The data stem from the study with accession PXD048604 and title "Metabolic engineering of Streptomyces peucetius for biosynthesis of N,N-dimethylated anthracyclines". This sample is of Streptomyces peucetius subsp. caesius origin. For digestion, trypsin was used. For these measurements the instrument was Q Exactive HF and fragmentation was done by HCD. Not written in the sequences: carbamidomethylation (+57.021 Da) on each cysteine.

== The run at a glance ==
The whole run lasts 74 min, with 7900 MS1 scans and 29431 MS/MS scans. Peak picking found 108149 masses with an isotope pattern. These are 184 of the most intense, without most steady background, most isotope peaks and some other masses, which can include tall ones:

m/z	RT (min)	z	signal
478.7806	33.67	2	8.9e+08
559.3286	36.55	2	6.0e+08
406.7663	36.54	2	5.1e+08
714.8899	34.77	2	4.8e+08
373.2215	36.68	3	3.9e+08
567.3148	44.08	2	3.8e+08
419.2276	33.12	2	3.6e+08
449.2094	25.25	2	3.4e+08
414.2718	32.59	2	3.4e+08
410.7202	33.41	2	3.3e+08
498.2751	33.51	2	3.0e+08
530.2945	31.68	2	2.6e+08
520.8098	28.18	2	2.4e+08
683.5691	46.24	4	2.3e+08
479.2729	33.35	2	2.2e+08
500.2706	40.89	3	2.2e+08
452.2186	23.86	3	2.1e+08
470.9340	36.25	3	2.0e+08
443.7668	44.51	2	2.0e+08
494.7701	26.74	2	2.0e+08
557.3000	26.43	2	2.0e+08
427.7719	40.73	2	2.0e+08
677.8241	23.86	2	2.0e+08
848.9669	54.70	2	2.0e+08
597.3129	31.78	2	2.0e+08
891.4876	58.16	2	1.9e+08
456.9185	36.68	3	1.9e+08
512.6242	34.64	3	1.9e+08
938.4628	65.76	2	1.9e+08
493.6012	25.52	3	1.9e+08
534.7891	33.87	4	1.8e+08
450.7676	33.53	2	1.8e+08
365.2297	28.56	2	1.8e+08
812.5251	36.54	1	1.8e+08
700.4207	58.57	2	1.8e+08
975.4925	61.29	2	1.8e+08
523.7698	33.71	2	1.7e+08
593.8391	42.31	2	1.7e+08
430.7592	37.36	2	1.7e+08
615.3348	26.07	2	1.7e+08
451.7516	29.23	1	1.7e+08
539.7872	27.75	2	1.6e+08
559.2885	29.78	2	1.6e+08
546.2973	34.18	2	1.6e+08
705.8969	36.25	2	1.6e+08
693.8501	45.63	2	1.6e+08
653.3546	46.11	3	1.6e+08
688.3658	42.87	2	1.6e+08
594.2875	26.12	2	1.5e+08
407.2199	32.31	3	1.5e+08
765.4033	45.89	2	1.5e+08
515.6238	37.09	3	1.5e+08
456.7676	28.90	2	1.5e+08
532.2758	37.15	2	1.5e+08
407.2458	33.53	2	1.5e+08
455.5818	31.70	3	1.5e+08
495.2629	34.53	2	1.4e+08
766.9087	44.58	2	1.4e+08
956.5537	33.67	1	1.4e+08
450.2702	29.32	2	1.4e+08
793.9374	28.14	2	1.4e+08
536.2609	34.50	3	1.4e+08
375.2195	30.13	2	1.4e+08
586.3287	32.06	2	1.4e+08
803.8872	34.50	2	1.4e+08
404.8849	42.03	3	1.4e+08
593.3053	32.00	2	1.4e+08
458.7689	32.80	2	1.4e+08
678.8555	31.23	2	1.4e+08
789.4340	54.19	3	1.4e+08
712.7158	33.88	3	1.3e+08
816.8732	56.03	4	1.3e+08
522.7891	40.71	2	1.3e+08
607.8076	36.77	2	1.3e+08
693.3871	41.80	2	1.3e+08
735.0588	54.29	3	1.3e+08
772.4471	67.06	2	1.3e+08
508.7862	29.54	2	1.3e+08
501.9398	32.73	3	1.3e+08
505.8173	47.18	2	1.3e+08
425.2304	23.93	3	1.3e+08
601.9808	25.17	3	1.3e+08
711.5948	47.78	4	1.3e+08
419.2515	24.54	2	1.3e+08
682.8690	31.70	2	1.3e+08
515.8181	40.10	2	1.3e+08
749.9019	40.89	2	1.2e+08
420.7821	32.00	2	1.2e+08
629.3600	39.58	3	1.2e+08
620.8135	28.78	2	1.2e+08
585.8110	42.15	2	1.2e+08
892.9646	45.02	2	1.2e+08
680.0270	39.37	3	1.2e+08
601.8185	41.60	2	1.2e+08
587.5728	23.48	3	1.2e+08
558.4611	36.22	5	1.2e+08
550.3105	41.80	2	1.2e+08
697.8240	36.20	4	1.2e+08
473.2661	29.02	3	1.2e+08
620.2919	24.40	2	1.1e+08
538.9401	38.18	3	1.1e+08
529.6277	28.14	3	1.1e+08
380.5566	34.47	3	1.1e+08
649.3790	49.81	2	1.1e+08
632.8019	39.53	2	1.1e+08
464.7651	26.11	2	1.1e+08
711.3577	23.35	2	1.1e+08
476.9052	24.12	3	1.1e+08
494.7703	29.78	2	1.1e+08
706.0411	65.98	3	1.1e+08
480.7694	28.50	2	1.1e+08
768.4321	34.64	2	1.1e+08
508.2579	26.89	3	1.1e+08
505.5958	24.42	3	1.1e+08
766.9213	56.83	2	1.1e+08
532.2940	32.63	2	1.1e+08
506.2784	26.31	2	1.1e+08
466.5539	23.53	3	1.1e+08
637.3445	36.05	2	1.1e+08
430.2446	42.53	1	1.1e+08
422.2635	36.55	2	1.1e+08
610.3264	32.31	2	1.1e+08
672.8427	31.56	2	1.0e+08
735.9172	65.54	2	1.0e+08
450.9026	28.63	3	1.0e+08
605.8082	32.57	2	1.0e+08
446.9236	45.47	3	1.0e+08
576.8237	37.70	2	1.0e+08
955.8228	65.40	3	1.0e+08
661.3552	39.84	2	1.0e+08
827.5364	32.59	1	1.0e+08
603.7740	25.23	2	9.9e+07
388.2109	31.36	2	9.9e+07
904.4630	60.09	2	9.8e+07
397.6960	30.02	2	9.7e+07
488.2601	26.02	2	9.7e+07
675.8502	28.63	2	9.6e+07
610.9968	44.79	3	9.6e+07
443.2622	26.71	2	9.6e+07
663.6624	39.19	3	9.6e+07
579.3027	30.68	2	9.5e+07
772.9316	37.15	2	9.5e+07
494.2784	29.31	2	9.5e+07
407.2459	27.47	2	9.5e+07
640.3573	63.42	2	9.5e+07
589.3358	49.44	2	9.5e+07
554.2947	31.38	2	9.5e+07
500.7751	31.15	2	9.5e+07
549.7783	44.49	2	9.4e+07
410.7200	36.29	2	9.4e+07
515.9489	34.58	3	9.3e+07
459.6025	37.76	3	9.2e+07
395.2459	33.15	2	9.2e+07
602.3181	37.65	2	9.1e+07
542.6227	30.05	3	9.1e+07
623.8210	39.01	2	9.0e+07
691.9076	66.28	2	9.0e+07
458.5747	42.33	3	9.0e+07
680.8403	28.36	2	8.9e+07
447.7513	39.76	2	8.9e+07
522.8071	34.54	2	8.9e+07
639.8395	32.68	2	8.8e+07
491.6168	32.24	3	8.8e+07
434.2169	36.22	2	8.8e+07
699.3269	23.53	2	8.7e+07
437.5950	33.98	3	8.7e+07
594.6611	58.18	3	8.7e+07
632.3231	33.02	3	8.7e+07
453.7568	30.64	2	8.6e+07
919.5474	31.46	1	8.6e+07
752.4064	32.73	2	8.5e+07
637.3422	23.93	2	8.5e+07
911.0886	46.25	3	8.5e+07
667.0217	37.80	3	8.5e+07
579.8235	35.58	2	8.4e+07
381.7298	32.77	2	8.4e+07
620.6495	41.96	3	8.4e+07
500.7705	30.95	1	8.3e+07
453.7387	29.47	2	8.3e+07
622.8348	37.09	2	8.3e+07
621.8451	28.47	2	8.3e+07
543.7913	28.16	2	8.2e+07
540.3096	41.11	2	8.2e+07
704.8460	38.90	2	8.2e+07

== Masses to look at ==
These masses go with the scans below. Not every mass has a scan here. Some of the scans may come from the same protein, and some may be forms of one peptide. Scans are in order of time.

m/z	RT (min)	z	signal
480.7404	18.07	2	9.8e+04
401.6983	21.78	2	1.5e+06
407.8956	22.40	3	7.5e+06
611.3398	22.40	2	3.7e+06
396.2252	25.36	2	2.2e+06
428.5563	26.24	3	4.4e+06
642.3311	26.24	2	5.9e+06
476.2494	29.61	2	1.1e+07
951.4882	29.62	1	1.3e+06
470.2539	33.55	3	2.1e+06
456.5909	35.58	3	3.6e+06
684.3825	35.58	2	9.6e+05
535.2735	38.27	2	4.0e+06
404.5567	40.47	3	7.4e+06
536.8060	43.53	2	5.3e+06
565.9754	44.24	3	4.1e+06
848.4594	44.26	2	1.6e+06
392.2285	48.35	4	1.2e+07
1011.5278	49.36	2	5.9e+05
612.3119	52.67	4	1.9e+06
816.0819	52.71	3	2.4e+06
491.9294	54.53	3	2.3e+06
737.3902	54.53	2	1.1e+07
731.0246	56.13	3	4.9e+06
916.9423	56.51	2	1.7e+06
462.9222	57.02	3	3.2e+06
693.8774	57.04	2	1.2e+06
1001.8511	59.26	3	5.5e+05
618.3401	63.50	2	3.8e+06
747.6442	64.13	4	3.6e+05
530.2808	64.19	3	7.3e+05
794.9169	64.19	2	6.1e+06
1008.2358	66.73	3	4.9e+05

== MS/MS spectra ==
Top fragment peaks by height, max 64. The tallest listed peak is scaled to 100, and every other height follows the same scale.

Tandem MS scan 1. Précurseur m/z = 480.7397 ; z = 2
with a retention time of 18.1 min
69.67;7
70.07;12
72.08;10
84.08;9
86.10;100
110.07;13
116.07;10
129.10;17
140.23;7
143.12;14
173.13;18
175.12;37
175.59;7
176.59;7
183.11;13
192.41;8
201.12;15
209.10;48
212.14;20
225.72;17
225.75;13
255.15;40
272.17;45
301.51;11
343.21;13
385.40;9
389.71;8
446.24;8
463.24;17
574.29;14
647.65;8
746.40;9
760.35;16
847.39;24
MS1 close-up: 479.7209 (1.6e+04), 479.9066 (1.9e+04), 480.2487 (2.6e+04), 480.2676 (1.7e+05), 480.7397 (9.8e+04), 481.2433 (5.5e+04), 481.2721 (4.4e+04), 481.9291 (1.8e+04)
Suggested sequence: ISADQAAER, probable
Fragment annotation: 86.10: immonium L/I, 173.13: a2, 175.12: y1, 183.11: b2-H2O, 201.12: b2, 446.24: y4, 574.29: y5, 760.35: y7, 847.39: y8

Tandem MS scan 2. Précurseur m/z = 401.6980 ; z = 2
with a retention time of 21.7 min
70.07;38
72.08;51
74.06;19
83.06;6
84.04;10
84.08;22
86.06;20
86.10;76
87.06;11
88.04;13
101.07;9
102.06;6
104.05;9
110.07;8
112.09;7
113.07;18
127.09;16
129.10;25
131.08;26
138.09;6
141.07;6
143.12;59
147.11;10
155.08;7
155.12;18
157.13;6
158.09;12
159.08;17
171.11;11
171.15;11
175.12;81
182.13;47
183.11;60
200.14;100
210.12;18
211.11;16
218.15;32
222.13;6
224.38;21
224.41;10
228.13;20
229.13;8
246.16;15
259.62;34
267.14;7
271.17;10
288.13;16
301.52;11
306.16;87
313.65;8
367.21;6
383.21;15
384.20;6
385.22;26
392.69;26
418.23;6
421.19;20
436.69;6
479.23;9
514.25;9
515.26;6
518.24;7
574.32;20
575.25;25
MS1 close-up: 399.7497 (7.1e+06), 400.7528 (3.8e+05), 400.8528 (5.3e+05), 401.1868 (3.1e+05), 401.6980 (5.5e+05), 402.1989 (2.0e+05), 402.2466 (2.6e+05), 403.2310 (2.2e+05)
Suggested sequence: QVGPDMR, secure
Fragment annotation: 70.07: immonium P, 72.08: immonium V, 84.04: immonium Q-NH3, 88.04: immonium D, 101.07: a1, 104.05: immonium M, 112.09: immonium R-NH3, 127.09: internal-GP-CO, 155.08: internal-GP, 158.09: y1-NH3, 175.12: y1, 200.14: a2, 210.12: b2-H2O, 211.11: b2-NH3, 228.13: b2, 259.62: y4^2, 267.14: b3-H2O, 288.13: y5^2, 306.16: y2, 392.69: prec-H2O^2, 421.19: y3, 479.23: b5-H2O, 518.24: y4

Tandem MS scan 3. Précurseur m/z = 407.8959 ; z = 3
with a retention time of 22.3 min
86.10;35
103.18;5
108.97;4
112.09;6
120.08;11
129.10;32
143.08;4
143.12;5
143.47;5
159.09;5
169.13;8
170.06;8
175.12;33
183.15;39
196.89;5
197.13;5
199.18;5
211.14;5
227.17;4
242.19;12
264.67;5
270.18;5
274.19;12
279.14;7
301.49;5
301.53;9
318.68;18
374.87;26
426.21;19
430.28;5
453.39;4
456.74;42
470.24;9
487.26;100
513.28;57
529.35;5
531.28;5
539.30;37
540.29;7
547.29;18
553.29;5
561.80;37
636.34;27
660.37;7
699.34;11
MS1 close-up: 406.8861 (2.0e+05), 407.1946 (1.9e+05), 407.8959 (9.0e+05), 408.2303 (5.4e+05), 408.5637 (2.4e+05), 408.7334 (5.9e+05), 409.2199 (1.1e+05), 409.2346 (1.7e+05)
Suggested sequence: VPIGRPDPNTR, secure
Fragment annotation: 86.10: immonium L/I, 112.09: immonium R-NH3, 169.13: a2, 175.12: y1, 183.15: internal-PI-CO, 197.13: b2, 211.14: internal-PI, 374.87: y10^3, 426.21: internal-GRPD, 456.74: y8^2, 470.24: y4-NH3, 487.26: y4, 513.28: y9^2, 553.29: y10-NH3^2, 561.80: y10^2, 636.34: internal-PIGRPD, 699.34: y6

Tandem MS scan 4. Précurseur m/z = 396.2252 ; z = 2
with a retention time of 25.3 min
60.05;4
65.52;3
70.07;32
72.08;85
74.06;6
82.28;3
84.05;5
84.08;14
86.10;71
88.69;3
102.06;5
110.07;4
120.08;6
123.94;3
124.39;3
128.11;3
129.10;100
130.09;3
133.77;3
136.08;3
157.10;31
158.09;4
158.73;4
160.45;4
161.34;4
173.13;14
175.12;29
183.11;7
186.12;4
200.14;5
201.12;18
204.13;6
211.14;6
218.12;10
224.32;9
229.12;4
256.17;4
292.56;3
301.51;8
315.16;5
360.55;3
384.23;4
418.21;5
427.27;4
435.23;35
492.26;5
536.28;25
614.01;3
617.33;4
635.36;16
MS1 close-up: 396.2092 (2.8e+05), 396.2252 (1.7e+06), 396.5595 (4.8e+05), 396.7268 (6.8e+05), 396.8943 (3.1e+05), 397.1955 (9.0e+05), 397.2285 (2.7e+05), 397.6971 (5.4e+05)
Suggested sequence: GVVTPYR, probable
Fragment annotation: 70.07: immonium P, 72.08: immonium V, 74.06: immonium T, 129.10: a2, 136.08: immonium Y, 157.10: b2, 158.09: y1-NH3, 173.13: internal-VT-CO, 175.12: y1, 183.11: internal-VT-H2O, 201.12: internal-VT, 256.17: b3, 418.21: y3-NH3, 435.23: y3, 536.28: y4, 617.33: b6, 635.36: y5

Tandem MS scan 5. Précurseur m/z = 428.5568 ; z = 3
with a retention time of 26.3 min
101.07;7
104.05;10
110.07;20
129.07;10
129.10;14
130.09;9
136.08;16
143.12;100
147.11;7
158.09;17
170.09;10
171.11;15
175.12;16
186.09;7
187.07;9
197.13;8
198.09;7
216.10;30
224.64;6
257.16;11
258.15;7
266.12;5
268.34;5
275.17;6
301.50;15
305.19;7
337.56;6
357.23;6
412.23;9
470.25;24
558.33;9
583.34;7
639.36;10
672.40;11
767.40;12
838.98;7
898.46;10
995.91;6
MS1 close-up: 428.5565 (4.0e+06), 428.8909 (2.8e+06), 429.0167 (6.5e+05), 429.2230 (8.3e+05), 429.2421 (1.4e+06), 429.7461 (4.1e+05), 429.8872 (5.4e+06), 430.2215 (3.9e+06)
Suggested sequence: GLTNMQLNHQK, secure
Fragment annotation: 101.07: immonium Q, 104.05: immonium M, 110.07: immonium H, 129.10: y1-H2O, 130.09: y1-NH3, 143.12: a2, 147.11: y1, 171.11: b2, 198.09: internal-TN-H2O, 216.10: internal-TN, 257.16: y2-H2O, 258.15: y2-NH3, 266.12: internal-HQ, 275.17: y2, 412.23: y3, 639.36: y5, 898.46: y7

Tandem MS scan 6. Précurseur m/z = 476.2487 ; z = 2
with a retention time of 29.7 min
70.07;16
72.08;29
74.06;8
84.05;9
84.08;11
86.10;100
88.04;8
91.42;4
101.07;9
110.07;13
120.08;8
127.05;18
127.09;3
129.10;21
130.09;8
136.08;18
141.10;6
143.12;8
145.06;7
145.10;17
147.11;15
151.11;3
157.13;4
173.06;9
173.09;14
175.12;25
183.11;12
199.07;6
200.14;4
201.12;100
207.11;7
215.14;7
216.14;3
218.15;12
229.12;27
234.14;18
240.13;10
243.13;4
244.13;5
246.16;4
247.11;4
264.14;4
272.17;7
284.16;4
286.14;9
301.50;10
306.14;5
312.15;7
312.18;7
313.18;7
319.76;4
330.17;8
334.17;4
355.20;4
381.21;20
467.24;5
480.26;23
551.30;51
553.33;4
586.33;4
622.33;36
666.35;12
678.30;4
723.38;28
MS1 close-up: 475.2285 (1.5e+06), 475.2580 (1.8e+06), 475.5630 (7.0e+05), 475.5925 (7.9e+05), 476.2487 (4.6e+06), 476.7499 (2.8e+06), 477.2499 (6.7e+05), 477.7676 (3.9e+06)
Suggested sequence: DLTAAYAAR, secure
Fragment annotation: 74.06: immonium T, 86.10: immonium L/I, 88.04: a1, 136.08: immonium Y, 145.10: internal-TA-CO, 173.09: internal-TA, 175.12: y1, 201.12: a2, 215.14: internal-LT, 229.12: b2, 244.13: internal-TAA, 246.16: y2, 306.14: internal-AAY, 312.15: b3-H2O, 330.17: b3, 467.24: prec-H2O^2, 480.26: y4, 551.30: y5, 622.33: y6, 723.38: y7

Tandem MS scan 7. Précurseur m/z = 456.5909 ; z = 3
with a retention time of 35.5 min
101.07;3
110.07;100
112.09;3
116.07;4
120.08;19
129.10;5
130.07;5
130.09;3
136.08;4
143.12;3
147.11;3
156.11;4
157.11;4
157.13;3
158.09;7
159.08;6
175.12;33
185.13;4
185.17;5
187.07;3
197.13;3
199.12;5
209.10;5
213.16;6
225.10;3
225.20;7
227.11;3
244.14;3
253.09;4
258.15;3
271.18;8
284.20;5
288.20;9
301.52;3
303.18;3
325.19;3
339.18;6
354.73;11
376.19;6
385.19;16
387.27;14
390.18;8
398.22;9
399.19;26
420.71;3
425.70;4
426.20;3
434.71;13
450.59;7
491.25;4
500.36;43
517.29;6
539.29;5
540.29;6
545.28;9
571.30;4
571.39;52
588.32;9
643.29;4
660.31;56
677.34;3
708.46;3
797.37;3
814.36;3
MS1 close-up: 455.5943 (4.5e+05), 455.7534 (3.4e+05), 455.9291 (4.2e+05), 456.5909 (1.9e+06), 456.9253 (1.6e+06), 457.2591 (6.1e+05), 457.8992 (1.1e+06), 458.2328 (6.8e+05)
Suggested sequence: RSPGFDHALVLR, secure
Fragment annotation: 110.07: immonium H, 112.09: immonium R-NH3, 120.08: immonium F, 157.11: y1-H2O, 157.13: internal-AL-CO, 158.09: y1-NH3, 175.12: y1, 185.13: internal-AL, 185.17: internal-LV-CO, 209.10: internal-HA, 213.16: internal-LV, 225.10: internal-DH-CO, 227.11: b2-NH3, 244.14: b2, 253.09: internal-DH, 271.18: y2-NH3, 284.20: internal-ALV, 288.20: y2, 354.73: y6^2, 387.27: y3, 390.18: b7-H2O^2, 398.22: b4, 399.19: b7^2, 425.70: b8-H2O^2, 434.71: b8^2, 450.59: prec-H2O^3, 491.25: b9^2, 500.36: y4, 517.29: a5, 545.28: b5, 571.39: y5, 588.32: b11-H2O^2, 643.29: b6-NH3, 660.31: b6, 797.37: b7

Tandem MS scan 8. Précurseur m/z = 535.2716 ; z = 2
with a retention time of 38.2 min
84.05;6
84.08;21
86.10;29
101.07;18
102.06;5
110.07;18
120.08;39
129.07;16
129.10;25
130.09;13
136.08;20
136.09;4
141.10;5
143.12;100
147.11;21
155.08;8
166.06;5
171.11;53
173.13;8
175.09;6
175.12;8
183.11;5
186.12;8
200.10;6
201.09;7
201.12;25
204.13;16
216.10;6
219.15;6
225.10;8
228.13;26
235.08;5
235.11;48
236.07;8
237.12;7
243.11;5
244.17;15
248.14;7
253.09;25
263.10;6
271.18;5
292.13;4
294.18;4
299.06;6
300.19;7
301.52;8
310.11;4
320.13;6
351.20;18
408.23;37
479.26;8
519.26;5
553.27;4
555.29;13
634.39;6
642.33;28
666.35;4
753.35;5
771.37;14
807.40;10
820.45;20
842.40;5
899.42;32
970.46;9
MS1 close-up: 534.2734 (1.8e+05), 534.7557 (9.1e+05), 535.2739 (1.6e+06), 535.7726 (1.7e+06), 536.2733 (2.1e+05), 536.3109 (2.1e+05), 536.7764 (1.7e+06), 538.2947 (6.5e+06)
Suggested sequence: VAGAESFGFGK, secure
Fragment annotation: 84.05: immonium E-H2O, 84.08: immonium K-NH3, 101.07: internal-AG-CO, 102.06: immonium E, 120.08: immonium F, 129.07: internal-AG, 129.10: y1-H2O, 130.09: y1-NH3, 143.12: a2, 147.11: y1, 171.11: b2, 186.12: y2-H2O, 200.10: internal-AGA, 201.09: internal-AE, 204.13: y2, 228.13: b3, 235.11: internal-SF, 292.13: internal-SFG, 351.20: y3, 408.23: y4, 555.29: y5, 642.33: y6, 771.37: y7, 842.40: y8, 899.42: y9, 970.46: y10

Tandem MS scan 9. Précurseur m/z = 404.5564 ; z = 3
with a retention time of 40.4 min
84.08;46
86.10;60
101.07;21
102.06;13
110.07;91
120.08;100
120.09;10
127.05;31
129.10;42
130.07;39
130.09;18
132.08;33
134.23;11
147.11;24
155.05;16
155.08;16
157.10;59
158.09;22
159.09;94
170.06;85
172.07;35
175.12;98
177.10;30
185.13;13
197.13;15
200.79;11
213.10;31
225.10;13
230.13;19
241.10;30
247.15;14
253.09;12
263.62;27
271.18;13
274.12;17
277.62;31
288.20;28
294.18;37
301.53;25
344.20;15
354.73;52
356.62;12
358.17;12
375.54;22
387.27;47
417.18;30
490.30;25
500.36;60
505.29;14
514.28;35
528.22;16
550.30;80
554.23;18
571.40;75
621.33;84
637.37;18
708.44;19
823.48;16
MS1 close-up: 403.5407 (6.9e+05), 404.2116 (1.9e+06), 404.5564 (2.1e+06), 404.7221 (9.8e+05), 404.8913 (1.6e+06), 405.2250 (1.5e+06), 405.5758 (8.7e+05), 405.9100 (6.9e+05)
Relative to scan 7, this peptide measures about 156.10 Da lighter. Shared peaks include that scan's y1, y2, y3, y4, y5 and y6^2.
Suggested sequence: SPGFDHALVLR, secure
Fragment annotation: 86.10: immonium L/I, 110.07: immonium H, 120.08: immonium F, 157.10: a2, 158.09: y1-NH3, 175.12: y1, 271.18: y2-NH3, 288.20: y2, 354.73: y6^2, 375.54: y10^3, 387.27: y3, 417.18: internal-PGFD, 500.36: y4, 505.29: y9-H2O^2, 514.28: y9^2, 554.23: internal-PGFDH, 571.40: y5, 708.44: y6, 823.48: y7

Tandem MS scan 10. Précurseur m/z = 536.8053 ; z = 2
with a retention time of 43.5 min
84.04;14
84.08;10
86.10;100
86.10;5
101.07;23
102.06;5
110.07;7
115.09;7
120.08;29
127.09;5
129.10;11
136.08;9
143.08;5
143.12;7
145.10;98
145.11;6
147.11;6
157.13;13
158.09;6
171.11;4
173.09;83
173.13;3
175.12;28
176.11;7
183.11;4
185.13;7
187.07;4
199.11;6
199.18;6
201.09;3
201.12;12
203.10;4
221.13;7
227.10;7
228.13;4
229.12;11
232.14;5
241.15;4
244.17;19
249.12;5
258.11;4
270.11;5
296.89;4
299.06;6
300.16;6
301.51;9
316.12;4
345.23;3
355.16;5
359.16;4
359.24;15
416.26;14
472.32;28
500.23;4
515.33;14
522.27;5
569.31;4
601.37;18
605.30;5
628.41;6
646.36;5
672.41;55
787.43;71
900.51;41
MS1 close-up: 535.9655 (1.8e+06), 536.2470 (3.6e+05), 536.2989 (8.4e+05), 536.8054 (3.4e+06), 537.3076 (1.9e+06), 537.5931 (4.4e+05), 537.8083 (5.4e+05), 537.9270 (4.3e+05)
Suggested sequence: TALDAELAIR, secure
Fragment annotation: 84.04: immonium E-H2O, 86.10: immonium L/I, 102.06: immonium E, 145.10: a2, 157.13: internal-AL-CO, 158.09: y1-NH3, 173.09: b2, 175.12: y1, 185.13: internal-AL, 187.07: internal-DA, 201.09: internal-AE, 201.12: internal-LD-CO, 229.12: internal-LD, 300.16: internal-ALD, 316.12: internal-DAE, 359.24: y3, 472.32: y4, 601.37: y5, 672.41: y6, 787.43: y7, 900.51: y8
Likely co-fragmented peptide: VGHEVTPEQLVAIGR/3 at m/z 535.63, with 232.14: y2, 345.23: y3, 416.26: y4, 515.33: y5, 522.27: b5, 628.41: y6

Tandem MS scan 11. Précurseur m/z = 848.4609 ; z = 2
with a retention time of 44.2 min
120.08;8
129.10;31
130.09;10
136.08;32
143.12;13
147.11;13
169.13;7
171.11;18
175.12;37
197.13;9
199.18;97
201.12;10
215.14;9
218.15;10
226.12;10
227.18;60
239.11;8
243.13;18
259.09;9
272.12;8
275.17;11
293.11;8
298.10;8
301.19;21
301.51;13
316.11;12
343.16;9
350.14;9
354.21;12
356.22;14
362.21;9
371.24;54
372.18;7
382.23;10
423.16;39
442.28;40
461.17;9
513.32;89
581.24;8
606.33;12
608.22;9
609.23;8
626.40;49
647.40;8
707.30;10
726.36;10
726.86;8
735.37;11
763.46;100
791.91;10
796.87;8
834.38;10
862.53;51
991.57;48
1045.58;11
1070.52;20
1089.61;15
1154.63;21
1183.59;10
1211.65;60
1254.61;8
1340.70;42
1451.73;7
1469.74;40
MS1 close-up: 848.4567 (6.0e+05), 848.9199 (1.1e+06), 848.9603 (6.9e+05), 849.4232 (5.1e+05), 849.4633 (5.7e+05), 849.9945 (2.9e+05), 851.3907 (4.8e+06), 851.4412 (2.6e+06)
Suggested sequence: LLEEGYEVHIAAPVR, secure
Fragment annotation: 136.08: immonium Y, 169.13: internal-PV-CO, 175.12: y1, 197.13: internal-PV, 199.18: a2, 215.14: internal-LE-CO, 227.18: b2, 243.13: internal-LE, 259.09: internal-EE, 293.11: internal-YE, 298.10: internal-EEG-H2O, 316.11: internal-EEG, 350.14: internal-EGY, 354.21: y3-NH3, 356.22: b3, 371.24: y3, 372.18: internal-LEE, 382.23: y7^2, 442.28: y4, 513.32: y5, 606.33: y11^2, 626.40: y6, 726.36: y13-H2O^2, 726.86: y13-NH3^2, 735.37: y13^2, 763.46: y7, 791.91: y14^2, 834.38: b7, 862.53: y8, 991.57: y9, 1070.52: b9, 1154.63: y10, 1183.59: b10, 1211.65: y11, 1340.70: y12, 1451.73: y13-H2O, 1469.74: y13

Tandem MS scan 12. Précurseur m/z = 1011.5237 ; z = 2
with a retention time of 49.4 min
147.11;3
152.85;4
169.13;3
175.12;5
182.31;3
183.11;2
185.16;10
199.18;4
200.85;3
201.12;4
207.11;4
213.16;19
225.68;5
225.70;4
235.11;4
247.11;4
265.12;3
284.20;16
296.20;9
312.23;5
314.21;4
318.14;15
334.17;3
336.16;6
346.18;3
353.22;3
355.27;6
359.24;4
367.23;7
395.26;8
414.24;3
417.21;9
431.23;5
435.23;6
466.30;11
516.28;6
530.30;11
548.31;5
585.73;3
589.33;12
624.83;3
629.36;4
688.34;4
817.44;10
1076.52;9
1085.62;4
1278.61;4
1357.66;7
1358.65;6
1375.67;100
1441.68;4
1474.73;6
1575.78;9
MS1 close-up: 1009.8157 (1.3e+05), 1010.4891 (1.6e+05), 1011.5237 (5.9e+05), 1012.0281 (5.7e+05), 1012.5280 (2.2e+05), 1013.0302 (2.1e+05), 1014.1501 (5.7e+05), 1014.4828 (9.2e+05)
Suggested sequence: LVAYTVPTTGSDLDTEALR, secure
Fragment annotation: 175.12: y1, 183.11: internal-TV-H2O, 185.16: a2, 201.12: internal-TV, 207.11: internal-AY-CO, 213.16: b2, 235.11: internal-AY, 247.11: internal-YT-H2O, 265.12: internal-YT, 284.20: b3, 318.14: internal-AYT-H2O, 334.17: internal-VAY, 336.16: internal-AYT, 359.24: y3, 435.23: internal-VAYT, 530.30: b5-H2O, 548.31: b5, 589.33: y5, 629.36: b6-H2O, 688.34: y13^2, 817.44: y7, 1076.52: y10, 1278.61: y12, 1357.66: y13-H2O, 1358.65: y13-NH3, 1375.67: y13, 1474.73: y14, 1575.78: y15

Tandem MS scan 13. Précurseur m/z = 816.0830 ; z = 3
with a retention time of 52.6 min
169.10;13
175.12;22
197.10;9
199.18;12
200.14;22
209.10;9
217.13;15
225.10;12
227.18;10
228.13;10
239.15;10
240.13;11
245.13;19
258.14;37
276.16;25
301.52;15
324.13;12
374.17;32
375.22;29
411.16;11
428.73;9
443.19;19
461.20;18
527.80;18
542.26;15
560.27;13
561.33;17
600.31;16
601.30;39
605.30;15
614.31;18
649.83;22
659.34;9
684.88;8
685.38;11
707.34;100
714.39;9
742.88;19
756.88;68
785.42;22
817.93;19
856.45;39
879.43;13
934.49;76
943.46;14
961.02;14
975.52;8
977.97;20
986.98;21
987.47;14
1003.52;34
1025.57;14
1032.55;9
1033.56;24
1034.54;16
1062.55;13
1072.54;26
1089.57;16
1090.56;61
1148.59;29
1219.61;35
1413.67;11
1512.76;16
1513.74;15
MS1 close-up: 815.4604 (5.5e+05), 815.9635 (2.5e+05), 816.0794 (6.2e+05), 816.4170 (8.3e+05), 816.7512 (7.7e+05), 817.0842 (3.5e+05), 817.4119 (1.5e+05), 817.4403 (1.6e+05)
Suggested sequence: VRETDLAAFSHADVPFESVVEK, secure
Fragment annotation: 197.10: internal-SH-CO, 209.10: internal-HA, 217.13: internal-PF-CO, 225.10: internal-SH, 239.15: b2-NH3, 245.13: internal-PF, 258.14: y2-H2O, 276.16: y2, 324.13: internal-HAD, 374.17: internal-PFE, 375.22: y3, 411.16: internal-SHAD, 428.73: b8^2, 461.20: internal-PFES, 560.27: internal-PFESV, 561.33: y5, 601.30: b5, 605.30: b11-H2O^2, 614.31: b11^2, 649.83: b12^2, 659.34: internal-PFESVV, 707.34: b13^2, 714.39: b6, 756.88: b14^2, 785.42: b7, 856.45: b8, 934.49: y8, 943.46: b17^2, 975.52: a9, 977.97: b18-H2O^2, 986.98: b18^2, 1003.52: b9, 1033.56: y9, 1072.54: b10-H2O, 1090.56: b10, 1148.59: y10, 1219.61: y11, 1413.67: b13, 1512.76: b14

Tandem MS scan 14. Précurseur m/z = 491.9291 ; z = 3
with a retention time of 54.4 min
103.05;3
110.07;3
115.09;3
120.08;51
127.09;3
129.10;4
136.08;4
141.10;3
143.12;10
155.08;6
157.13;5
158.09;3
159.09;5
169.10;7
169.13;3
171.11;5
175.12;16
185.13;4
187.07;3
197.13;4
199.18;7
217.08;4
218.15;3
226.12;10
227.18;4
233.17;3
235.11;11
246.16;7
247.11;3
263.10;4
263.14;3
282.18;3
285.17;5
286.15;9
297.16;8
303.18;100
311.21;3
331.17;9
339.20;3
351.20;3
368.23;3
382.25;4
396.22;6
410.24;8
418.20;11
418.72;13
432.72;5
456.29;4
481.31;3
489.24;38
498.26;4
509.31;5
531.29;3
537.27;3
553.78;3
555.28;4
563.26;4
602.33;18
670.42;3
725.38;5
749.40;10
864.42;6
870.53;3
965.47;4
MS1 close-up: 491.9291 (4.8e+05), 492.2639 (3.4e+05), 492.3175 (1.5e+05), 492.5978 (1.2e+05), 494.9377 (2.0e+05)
Suggested sequence: VAGPALTDFLADQR, secure
Fragment annotation: 120.08: immonium F, 127.09: internal-GP-CO, 141.10: internal-PA-CO, 143.12: a2, 155.08: internal-GP, 157.13: internal-AL-CO, 158.09: y1-NH3, 169.10: internal-PA, 171.11: b2, 175.12: y1, 185.13: internal-AL, 187.07: internal-AD, 217.08: internal-TD, 226.12: internal-AGP, 235.11: internal-DF-CO, 263.10: internal-DF, 282.18: internal-PAL, 285.17: y2-H2O, 286.15: y2-NH3, 297.16: internal-AGPA, 303.18: y2, 339.20: internal-GPAL, 368.23: a5, 396.22: b5, 418.20: y3, 432.72: y7^2, 481.31: a6, 489.24: y4, 498.26: internal-PALTD, 509.31: b6, 602.33: y5, 725.38: b8, 749.40: y6, 864.42: y7, 965.47: y8

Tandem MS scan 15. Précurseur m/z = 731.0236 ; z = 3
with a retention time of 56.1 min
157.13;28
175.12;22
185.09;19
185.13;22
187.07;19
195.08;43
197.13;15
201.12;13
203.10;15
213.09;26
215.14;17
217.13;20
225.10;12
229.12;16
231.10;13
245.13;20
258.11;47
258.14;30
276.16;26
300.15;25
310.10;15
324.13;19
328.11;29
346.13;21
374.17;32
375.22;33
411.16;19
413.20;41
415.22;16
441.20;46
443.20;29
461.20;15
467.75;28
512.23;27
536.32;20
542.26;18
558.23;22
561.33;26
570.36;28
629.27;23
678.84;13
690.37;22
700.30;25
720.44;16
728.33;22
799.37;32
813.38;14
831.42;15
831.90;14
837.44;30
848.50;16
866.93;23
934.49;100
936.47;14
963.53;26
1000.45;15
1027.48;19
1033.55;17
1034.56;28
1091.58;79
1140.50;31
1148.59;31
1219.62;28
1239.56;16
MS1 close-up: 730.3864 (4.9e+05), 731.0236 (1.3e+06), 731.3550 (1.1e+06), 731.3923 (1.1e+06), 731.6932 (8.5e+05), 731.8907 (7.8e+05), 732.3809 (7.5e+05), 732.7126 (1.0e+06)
Relative to scan 13, this peptide measures about 255.18 Da lighter. Recurring here: scan 13's y2, y3, y5, y8, y9, y10 and y11. Shifted by that mass: that scan's b5 to 346.13 (b3 here).
Suggested sequence: ETDLAAFSHADVPFESVVEK, secure
Fragment annotation: 157.13: internal-LA-CO, 185.13: internal-LA, 187.07: internal-AD, 197.13: internal-VP, 201.12: internal-DL-CO, 203.10: a2, 213.09: b2-H2O, 217.13: internal-PF-CO, 225.10: internal-SH, 229.12: internal-DL, 231.10: b2, 245.13: internal-PF, 258.14: y2-H2O, 276.16: y2, 300.15: internal-DLA, 324.13: internal-HAD, 328.11: b3-H2O, 346.13: b3, 374.17: internal-PFE, 375.22: y3, 411.16: internal-SHAD, 441.20: b4-H2O, 461.20: internal-PFES, 467.75: y8^2, 512.23: b5-H2O, 561.33: y5, 678.84: y12^2, 690.37: y6, 831.42: y15^2, 837.44: y7, 866.93: y16^2, 934.49: y8, 1033.55: y9, 1140.50: b11-H2O, 1148.59: y10, 1219.62: y11, 1239.56: b12-H2O

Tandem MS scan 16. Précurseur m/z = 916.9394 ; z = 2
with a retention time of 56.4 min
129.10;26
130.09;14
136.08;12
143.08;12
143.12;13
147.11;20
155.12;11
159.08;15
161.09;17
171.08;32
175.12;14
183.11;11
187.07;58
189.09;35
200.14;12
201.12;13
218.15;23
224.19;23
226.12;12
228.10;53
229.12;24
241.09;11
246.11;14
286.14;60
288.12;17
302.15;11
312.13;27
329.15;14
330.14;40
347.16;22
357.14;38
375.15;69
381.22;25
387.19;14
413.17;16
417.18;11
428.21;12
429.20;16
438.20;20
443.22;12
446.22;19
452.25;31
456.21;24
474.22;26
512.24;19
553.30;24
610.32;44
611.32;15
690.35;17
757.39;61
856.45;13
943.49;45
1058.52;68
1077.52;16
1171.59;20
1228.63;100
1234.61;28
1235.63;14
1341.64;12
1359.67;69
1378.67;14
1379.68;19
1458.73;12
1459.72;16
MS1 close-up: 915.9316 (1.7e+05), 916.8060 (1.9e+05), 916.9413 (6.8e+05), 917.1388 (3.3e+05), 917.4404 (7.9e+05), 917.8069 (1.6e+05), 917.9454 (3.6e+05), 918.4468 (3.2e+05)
Suggested sequence: STGEVMGIDSVFGTAYAK, secure
Fragment annotation: 129.10: y1-H2O, 130.09: y1-NH3, 136.08: immonium Y, 147.11: y1, 159.08: internal-TG, 161.09: a2, 171.08: b2-H2O, 187.07: internal-GE, 189.09: b2, 200.14: y2-H2O, 201.12: y2-NH3, 218.15: y2, 228.10: b3-H2O, 229.12: internal-EV, 246.11: b3, 286.14: internal-GEV, 288.12: internal-TGE, 347.16: a4, 357.14: b4-H2O, 375.15: b4, 381.22: y3, 387.19: internal-TGEV, 417.18: internal-GEVM, 446.22: a5, 452.25: y4, 456.21: b5-H2O, 474.22: b5, 553.30: y5, 610.32: y6, 757.39: y7, 856.45: y8, 943.49: y9, 1058.52: y10, 1171.59: y11, 1228.63: y12, 1341.64: y13-H2O, 1359.67: y13, 1458.73: y14

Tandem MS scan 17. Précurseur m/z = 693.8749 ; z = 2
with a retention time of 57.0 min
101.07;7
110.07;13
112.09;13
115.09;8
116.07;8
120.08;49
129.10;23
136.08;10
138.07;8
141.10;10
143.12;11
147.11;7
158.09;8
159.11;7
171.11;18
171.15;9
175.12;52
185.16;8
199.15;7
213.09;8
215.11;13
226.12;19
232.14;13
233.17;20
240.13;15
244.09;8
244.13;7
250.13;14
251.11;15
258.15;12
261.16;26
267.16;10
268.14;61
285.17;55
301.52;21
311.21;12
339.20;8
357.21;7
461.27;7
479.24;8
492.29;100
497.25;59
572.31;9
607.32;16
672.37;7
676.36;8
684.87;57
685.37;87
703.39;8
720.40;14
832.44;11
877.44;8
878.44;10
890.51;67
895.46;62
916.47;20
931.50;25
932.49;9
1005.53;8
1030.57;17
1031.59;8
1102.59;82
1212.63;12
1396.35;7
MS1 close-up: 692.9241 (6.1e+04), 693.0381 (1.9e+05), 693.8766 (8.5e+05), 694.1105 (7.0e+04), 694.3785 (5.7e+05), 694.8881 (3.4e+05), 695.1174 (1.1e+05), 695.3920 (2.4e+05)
Suggested sequence: QRPDGLLDFLGR, probable
Fragment annotation: 101.07: a1, 112.09: immonium R-NH3, 120.08: immonium F, 158.09: y1-NH3, 175.12: y1, 213.09: internal-PD, 215.11: y2-NH3, 232.14: y2, 233.17: internal-FL-CO, 261.16: internal-FL, 267.16: b2-H2O, 268.14: b2-NH3, 285.17: b2, 479.24: b4-H2O, 492.29: y4, 497.25: b4, 607.32: y5, 684.87: prec-H2O^2, 685.37: prec-NH3^2, 720.40: y6, 878.44: b8-NH3, 890.51: y8, 895.46: b8, 1005.53: y9, 1102.59: y10, 1212.63: b11
Likely co-fragmented peptide: LGSVVVEIENLSK/2 at m/z 693.90, with 147.11: y1, 171.11: b2, 258.15: b3, 357.21: b4, 461.27: y4, 703.39: y6, 832.44: y7, 931.50: y8, 1030.57: y9

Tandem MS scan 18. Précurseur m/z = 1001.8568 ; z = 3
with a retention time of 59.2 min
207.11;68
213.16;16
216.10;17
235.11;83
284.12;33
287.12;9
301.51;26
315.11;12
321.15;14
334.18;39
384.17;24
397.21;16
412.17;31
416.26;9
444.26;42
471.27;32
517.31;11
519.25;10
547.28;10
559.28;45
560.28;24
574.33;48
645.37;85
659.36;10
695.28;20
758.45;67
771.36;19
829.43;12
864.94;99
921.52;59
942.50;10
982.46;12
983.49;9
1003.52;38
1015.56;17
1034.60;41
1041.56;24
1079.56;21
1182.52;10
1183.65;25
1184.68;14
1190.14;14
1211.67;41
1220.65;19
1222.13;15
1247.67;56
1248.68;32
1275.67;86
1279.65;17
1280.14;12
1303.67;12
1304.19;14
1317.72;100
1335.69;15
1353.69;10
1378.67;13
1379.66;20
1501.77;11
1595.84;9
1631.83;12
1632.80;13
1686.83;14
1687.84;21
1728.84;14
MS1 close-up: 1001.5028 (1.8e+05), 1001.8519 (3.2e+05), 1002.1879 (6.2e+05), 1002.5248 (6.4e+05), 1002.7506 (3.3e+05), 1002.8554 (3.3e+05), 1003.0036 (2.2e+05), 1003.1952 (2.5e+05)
Suggested sequence: AYVLDTM(ox)LRPVPPGCPGELYIAGTGLAR, secure
Fragment annotation: 207.11: a2, 213.16: internal-VL, 216.10: internal-GTG, 235.11: b2, 284.12: internal-PGE, 315.11: internal-PGC, 334.18: b3, 397.21: internal-PGEL, 412.17: internal-PPGC, 416.26: y4, 517.31: y5, 560.28: internal-PGELY, 574.33: y6, 645.37: y7, 659.36: y13^2, 758.45: y8, 864.94: y17^2, 921.52: y9, 1015.56: b9-CH4SO, 1034.60: y10, 1079.56: b9, 1211.67: b11-CH4SO, 1220.65: y12, 1275.67: b11, 1317.72: y13, 1335.69: y25^2, 1631.83: y16, 1686.83: b15, 1687.84: b15 M+1

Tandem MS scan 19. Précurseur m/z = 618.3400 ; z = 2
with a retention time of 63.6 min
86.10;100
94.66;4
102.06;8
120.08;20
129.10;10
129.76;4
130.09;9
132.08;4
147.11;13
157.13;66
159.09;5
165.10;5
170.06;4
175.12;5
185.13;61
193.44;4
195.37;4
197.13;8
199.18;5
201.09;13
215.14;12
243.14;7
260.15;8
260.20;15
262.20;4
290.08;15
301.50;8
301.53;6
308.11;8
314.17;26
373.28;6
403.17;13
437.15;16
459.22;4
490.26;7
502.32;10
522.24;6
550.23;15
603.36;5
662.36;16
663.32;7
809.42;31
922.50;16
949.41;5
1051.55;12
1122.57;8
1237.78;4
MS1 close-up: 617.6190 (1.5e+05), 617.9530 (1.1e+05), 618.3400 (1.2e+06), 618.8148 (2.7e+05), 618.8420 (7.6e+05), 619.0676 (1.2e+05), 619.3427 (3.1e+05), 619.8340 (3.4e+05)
Suggested sequence: LAELFCEILK, secure
Fragment annotation: 86.10: immonium L/I, 102.06: immonium E, 120.08: immonium F, 129.10: y1-H2O, 130.09: y1-NH3, 147.11: y1, 157.13: a2, 185.13: b2, 201.09: internal-AE, 215.14: internal-EL-CO, 243.14: internal-EL, 260.20: y2, 290.08: internal-CE, 308.11: internal-FC, 314.17: b3, 373.28: y3, 403.17: internal-CEI, 437.15: internal-FCE, 502.32: y4, 550.23: internal-ELFC, 662.36: y5, 809.42: y6, 922.50: y7, 1051.55: y8, 1122.57: y9

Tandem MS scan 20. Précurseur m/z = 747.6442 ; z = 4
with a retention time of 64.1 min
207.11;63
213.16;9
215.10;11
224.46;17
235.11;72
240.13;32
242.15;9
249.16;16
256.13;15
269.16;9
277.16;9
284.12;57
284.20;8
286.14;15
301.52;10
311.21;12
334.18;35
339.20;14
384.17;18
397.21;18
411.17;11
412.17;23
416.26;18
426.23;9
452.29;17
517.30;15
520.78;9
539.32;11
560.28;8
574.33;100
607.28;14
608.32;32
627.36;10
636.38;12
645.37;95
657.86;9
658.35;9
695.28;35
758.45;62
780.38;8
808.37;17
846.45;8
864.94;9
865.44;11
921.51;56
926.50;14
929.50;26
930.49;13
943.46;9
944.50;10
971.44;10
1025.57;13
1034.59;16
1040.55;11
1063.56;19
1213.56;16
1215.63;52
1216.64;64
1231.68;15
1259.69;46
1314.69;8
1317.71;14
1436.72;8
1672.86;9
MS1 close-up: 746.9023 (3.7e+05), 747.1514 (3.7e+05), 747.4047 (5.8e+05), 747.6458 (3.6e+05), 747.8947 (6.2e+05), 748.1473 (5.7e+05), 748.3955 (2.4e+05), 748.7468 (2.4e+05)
Compared with scan 18, the neutral mass is about 16.00 Da lighter. Recurring here: scan 18's y5, y6, y7, y8, y9, y10, y13 and y17^2. Shifted by that mass: that scan's b9 to 1063.56, b11 to 1259.69.
Suggested sequence: AYVLDTMLRPVPPGCPGELYIAGTGLAR, probable
Fragment annotation: 207.11: a2, 213.16: internal-VL, 235.11: b2, 242.15: internal-IAG, 249.16: internal-LY-CO, 277.16: internal-LY, 284.12: internal-PGE, 334.18: b3, 397.21: internal-PGEL, 412.17: internal-PPGC, 416.26: y4, 517.30: y5, 574.33: y6, 627.36: y7-H2O, 645.37: y7, 758.45: y8, 864.94: y17^2, 865.44: y17^2 M+1, 921.51: y9, 1034.59: y10, 1063.56: b9, 1259.69: b11, 1317.71: y13

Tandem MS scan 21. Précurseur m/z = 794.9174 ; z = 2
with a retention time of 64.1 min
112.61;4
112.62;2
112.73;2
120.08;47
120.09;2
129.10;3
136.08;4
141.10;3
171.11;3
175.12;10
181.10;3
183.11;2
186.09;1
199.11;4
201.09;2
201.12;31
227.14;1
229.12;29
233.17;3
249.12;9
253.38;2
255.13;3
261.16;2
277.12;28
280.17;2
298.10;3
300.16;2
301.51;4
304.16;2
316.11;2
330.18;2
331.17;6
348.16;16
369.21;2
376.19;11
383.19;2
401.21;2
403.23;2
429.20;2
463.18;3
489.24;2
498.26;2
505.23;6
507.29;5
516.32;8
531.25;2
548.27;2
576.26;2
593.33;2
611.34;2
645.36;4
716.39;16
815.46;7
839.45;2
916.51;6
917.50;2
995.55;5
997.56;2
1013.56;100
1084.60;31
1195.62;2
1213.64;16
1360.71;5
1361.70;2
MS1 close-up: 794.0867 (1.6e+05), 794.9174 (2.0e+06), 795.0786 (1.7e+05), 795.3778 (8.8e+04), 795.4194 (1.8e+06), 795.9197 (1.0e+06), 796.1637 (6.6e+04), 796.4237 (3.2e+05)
Suggested sequence: DLFEAPTVAELVER, secure
Fragment annotation: 120.08: immonium F, 171.11: internal-VA, 175.12: y1, 181.10: internal-PT-H2O, 199.11: internal-PT, 201.09: internal-EA, 201.12: a2, 229.12: b2, 233.17: internal-LF-CO, 249.12: internal-FE-CO, 261.16: internal-LF, 277.12: internal-FE, 300.16: internal-VAE, 304.16: y2, 348.16: internal-FEA, 369.21: internal-APTV, 376.19: b3, 401.21: internal-TVAE, 403.23: y3, 498.26: internal-PTVAE, 505.23: b4, 507.29: y9^2, 516.32: y4, 611.34: internal-PTVAEL, 645.36: y5, 716.39: y6, 815.46: y7, 916.51: y8, 995.55: y9-H2O, 1013.56: y9, 1084.60: y10, 1195.62: y11-H2O, 1213.64: y11, 1360.71: y12

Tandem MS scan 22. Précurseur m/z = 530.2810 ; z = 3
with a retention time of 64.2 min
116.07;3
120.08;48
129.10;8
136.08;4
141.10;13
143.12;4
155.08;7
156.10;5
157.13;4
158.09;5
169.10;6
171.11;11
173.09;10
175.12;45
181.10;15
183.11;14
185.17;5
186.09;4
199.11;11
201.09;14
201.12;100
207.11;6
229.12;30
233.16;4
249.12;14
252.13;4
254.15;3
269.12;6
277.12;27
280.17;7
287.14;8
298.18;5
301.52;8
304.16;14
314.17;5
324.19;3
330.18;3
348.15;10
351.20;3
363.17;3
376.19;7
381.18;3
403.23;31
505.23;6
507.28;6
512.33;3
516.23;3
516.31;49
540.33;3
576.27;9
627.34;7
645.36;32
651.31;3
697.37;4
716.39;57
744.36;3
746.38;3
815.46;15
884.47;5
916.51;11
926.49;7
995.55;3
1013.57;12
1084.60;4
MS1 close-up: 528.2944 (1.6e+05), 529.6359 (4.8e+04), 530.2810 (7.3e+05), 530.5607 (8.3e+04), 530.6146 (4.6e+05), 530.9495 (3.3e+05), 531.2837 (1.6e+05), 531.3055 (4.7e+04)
The same neutral mass as scan 21, in a different charge state and at about the same time. Recurring here: that scan's y4, y5, y6, y7, y8, y9, y9^2 and y10.
Suggested sequence: DLFEAPTVAELVER, secure
Fragment annotation: 120.08: immonium F, 141.10: internal-AP-CO, 143.12: internal-VA-CO, 158.09: y1-NH3, 169.10: internal-AP, 171.11: internal-VA, 175.12: y1, 181.10: internal-PT-H2O, 199.11: internal-PT, 201.12: a2, 229.12: b2, 249.12: internal-FE-CO, 277.12: internal-FE, 280.17: internal-PTV-H2O, 287.14: y2-NH3, 298.18: internal-PTV, 304.16: y2, 314.17: internal-AEL, 348.15: internal-FEA, 376.19: b3, 403.23: y3, 505.23: b4, 507.28: y9^2, 516.31: y4, 576.27: b5, 645.36: y5, 716.39: y6, 815.46: y7, 916.51: y8, 995.55: y9-H2O, 1013.57: y9, 1084.60: y10

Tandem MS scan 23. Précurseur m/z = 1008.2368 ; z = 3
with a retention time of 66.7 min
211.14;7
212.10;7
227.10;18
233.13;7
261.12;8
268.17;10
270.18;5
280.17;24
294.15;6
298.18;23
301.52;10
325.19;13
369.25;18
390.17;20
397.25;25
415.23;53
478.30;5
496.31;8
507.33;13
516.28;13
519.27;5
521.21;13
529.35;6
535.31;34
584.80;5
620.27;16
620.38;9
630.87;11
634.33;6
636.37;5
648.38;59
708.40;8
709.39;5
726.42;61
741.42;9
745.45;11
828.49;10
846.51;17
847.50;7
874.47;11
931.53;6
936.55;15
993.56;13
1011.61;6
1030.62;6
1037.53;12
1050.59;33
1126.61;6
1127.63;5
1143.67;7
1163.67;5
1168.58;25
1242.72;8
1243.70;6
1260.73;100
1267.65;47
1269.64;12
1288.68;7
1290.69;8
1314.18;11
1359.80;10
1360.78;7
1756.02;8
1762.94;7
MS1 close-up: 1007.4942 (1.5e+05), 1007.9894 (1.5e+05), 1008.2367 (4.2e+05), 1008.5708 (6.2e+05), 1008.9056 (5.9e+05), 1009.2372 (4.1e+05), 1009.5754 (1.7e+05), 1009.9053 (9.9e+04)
Suggested sequence: AHVAGLLPEYMVPALVVPLGGPLPLTPNGK picked at isotope +2, probable
Fragment annotation: 212.10: internal-GGP, 268.17: internal-VPA, 325.19: internal-PLGG, 390.17: internal-PEY, 415.23: y4, 516.28: y5, 521.21: internal-PEYM, 620.27: internal-PEYMV, 630.87: y13^2, 708.40: y7-H2O, 709.39: y7-NH3, 726.42: y7, 936.55: y9, 993.56: y10, 1050.59: y11, 1163.67: y12, 1242.72: y13-H2O, 1243.70: y13-NH3, 1260.73: y13, 1359.80: y14

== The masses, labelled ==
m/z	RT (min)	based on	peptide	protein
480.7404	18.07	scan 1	ISADQAAER	-
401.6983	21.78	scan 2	QVGPDMR	-
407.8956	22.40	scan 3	VPIGRPDPNTR	Amino acid adenylation domain-containing protein (A0ABY6IFC3)
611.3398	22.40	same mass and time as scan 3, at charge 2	VPIGRPDPNTR	Amino acid adenylation domain-containing protein (A0ABY6IFC3)
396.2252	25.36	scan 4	GVVTPYR	Amino acid adenylation domain-containing protein (A0ABY6IFC3)
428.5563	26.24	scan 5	GLTNMQLNHQK	Amino acid adenylation domain-containing protein (A0ABY6IFC3)
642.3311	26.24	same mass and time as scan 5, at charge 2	GLTNMQLNHQK	Amino acid adenylation domain-containing protein (A0ABY6IFC3)
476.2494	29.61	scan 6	DLTAAYAAR	Amino acid adenylation domain-containing protein (A0ABY6IFC3)
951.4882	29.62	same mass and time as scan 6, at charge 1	DLTAAYAAR	Amino acid adenylation domain-containing protein (A0ABY6IFC3)
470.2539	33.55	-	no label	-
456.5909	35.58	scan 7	RSPGFDHALVLR	Amino acid adenylation domain-containing protein (A0ABY6IFC3)
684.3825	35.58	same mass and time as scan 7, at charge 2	RSPGFDHALVLR	Amino acid adenylation domain-containing protein (A0ABY6IFC3)
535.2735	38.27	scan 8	VAGAESFGFGK	-
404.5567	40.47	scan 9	SPGFDHALVLR	Amino acid adenylation domain-containing protein (A0ABY6IFC3)
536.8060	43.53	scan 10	TALDAELAIR	Amino acid adenylation domain-containing protein (A0ABY6IFC3)
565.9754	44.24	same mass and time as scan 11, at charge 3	LLEEGYEVHIAAPVR	-
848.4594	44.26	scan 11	LLEEGYEVHIAAPVR	-
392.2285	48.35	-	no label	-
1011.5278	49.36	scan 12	LVAYTVPTTGSDLDTEALR	-
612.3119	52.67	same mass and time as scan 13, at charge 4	VRETDLAAFSHADVPFESVVEK	Amino acid adenylation domain-containing protein (A0ABY6IFC3)
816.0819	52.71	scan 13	VRETDLAAFSHADVPFESVVEK	Amino acid adenylation domain-containing protein (A0ABY6IFC3)
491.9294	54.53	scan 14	VAGPALTDFLADQR	Amino acid adenylation domain-containing protein (A0ABY6IFC3)
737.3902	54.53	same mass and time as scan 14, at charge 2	VAGPALTDFLADQR	Amino acid adenylation domain-containing protein (A0ABY6IFC3)
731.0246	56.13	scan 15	ETDLAAFSHADVPFESVVEK	Amino acid adenylation domain-containing protein (A0ABY6IFC3)
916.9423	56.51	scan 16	STGEVMGIDSVFGTAYAK	-
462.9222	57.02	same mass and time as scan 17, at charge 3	QRPDGLLDFLGR	Amino acid adenylation domain-containing protein (A0ABY6IFC3)
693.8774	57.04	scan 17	QRPDGLLDFLGR	Amino acid adenylation domain-containing protein (A0ABY6IFC3)
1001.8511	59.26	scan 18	AYVLDTM(ox)LRPVPPGCPGELYIAGTGLAR	Amino acid adenylation domain-containing protein (A0ABY6IFC3)
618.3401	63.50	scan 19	LAELFCEILK	Amino acid adenylation domain-containing protein (A0ABY6IFC3)
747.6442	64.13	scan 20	AYVLDTMLRPVPPGCPGELYIAGTGLAR	Amino acid adenylation domain-containing protein (A0ABY6IFC3)
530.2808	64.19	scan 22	DLFEAPTVAELVER	Amino acid adenylation domain-containing protein (A0ABY6IFC3)
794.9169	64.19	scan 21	DLFEAPTVAELVER	Amino acid adenylation domain-containing protein (A0ABY6IFC3)
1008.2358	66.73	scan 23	AHVAGLLPEYMVPALVVPLGGPLPLTPNGK picked at isotope +2	Amino acid adenylation domain-containing protein (A0ABY6IFC3)

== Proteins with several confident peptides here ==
- Scans 3, 4, 5, 6, 7, 9, 10, 13, 14, 15, 17, 18, 19, 20, 21, 22 and 23: 15 peptides of Amino acid adenylation domain-containing protein (OGH68_30815, A0ABY6IFC3). These scans cover residues 2804-2821, 2976-3003, 3037-3048, 3209-3232, 3565-3586, 3942-3955, 4031-4041, 4175-4204, 4232-4241, 4329-4340 and 4447-4455 of its 4747 residues.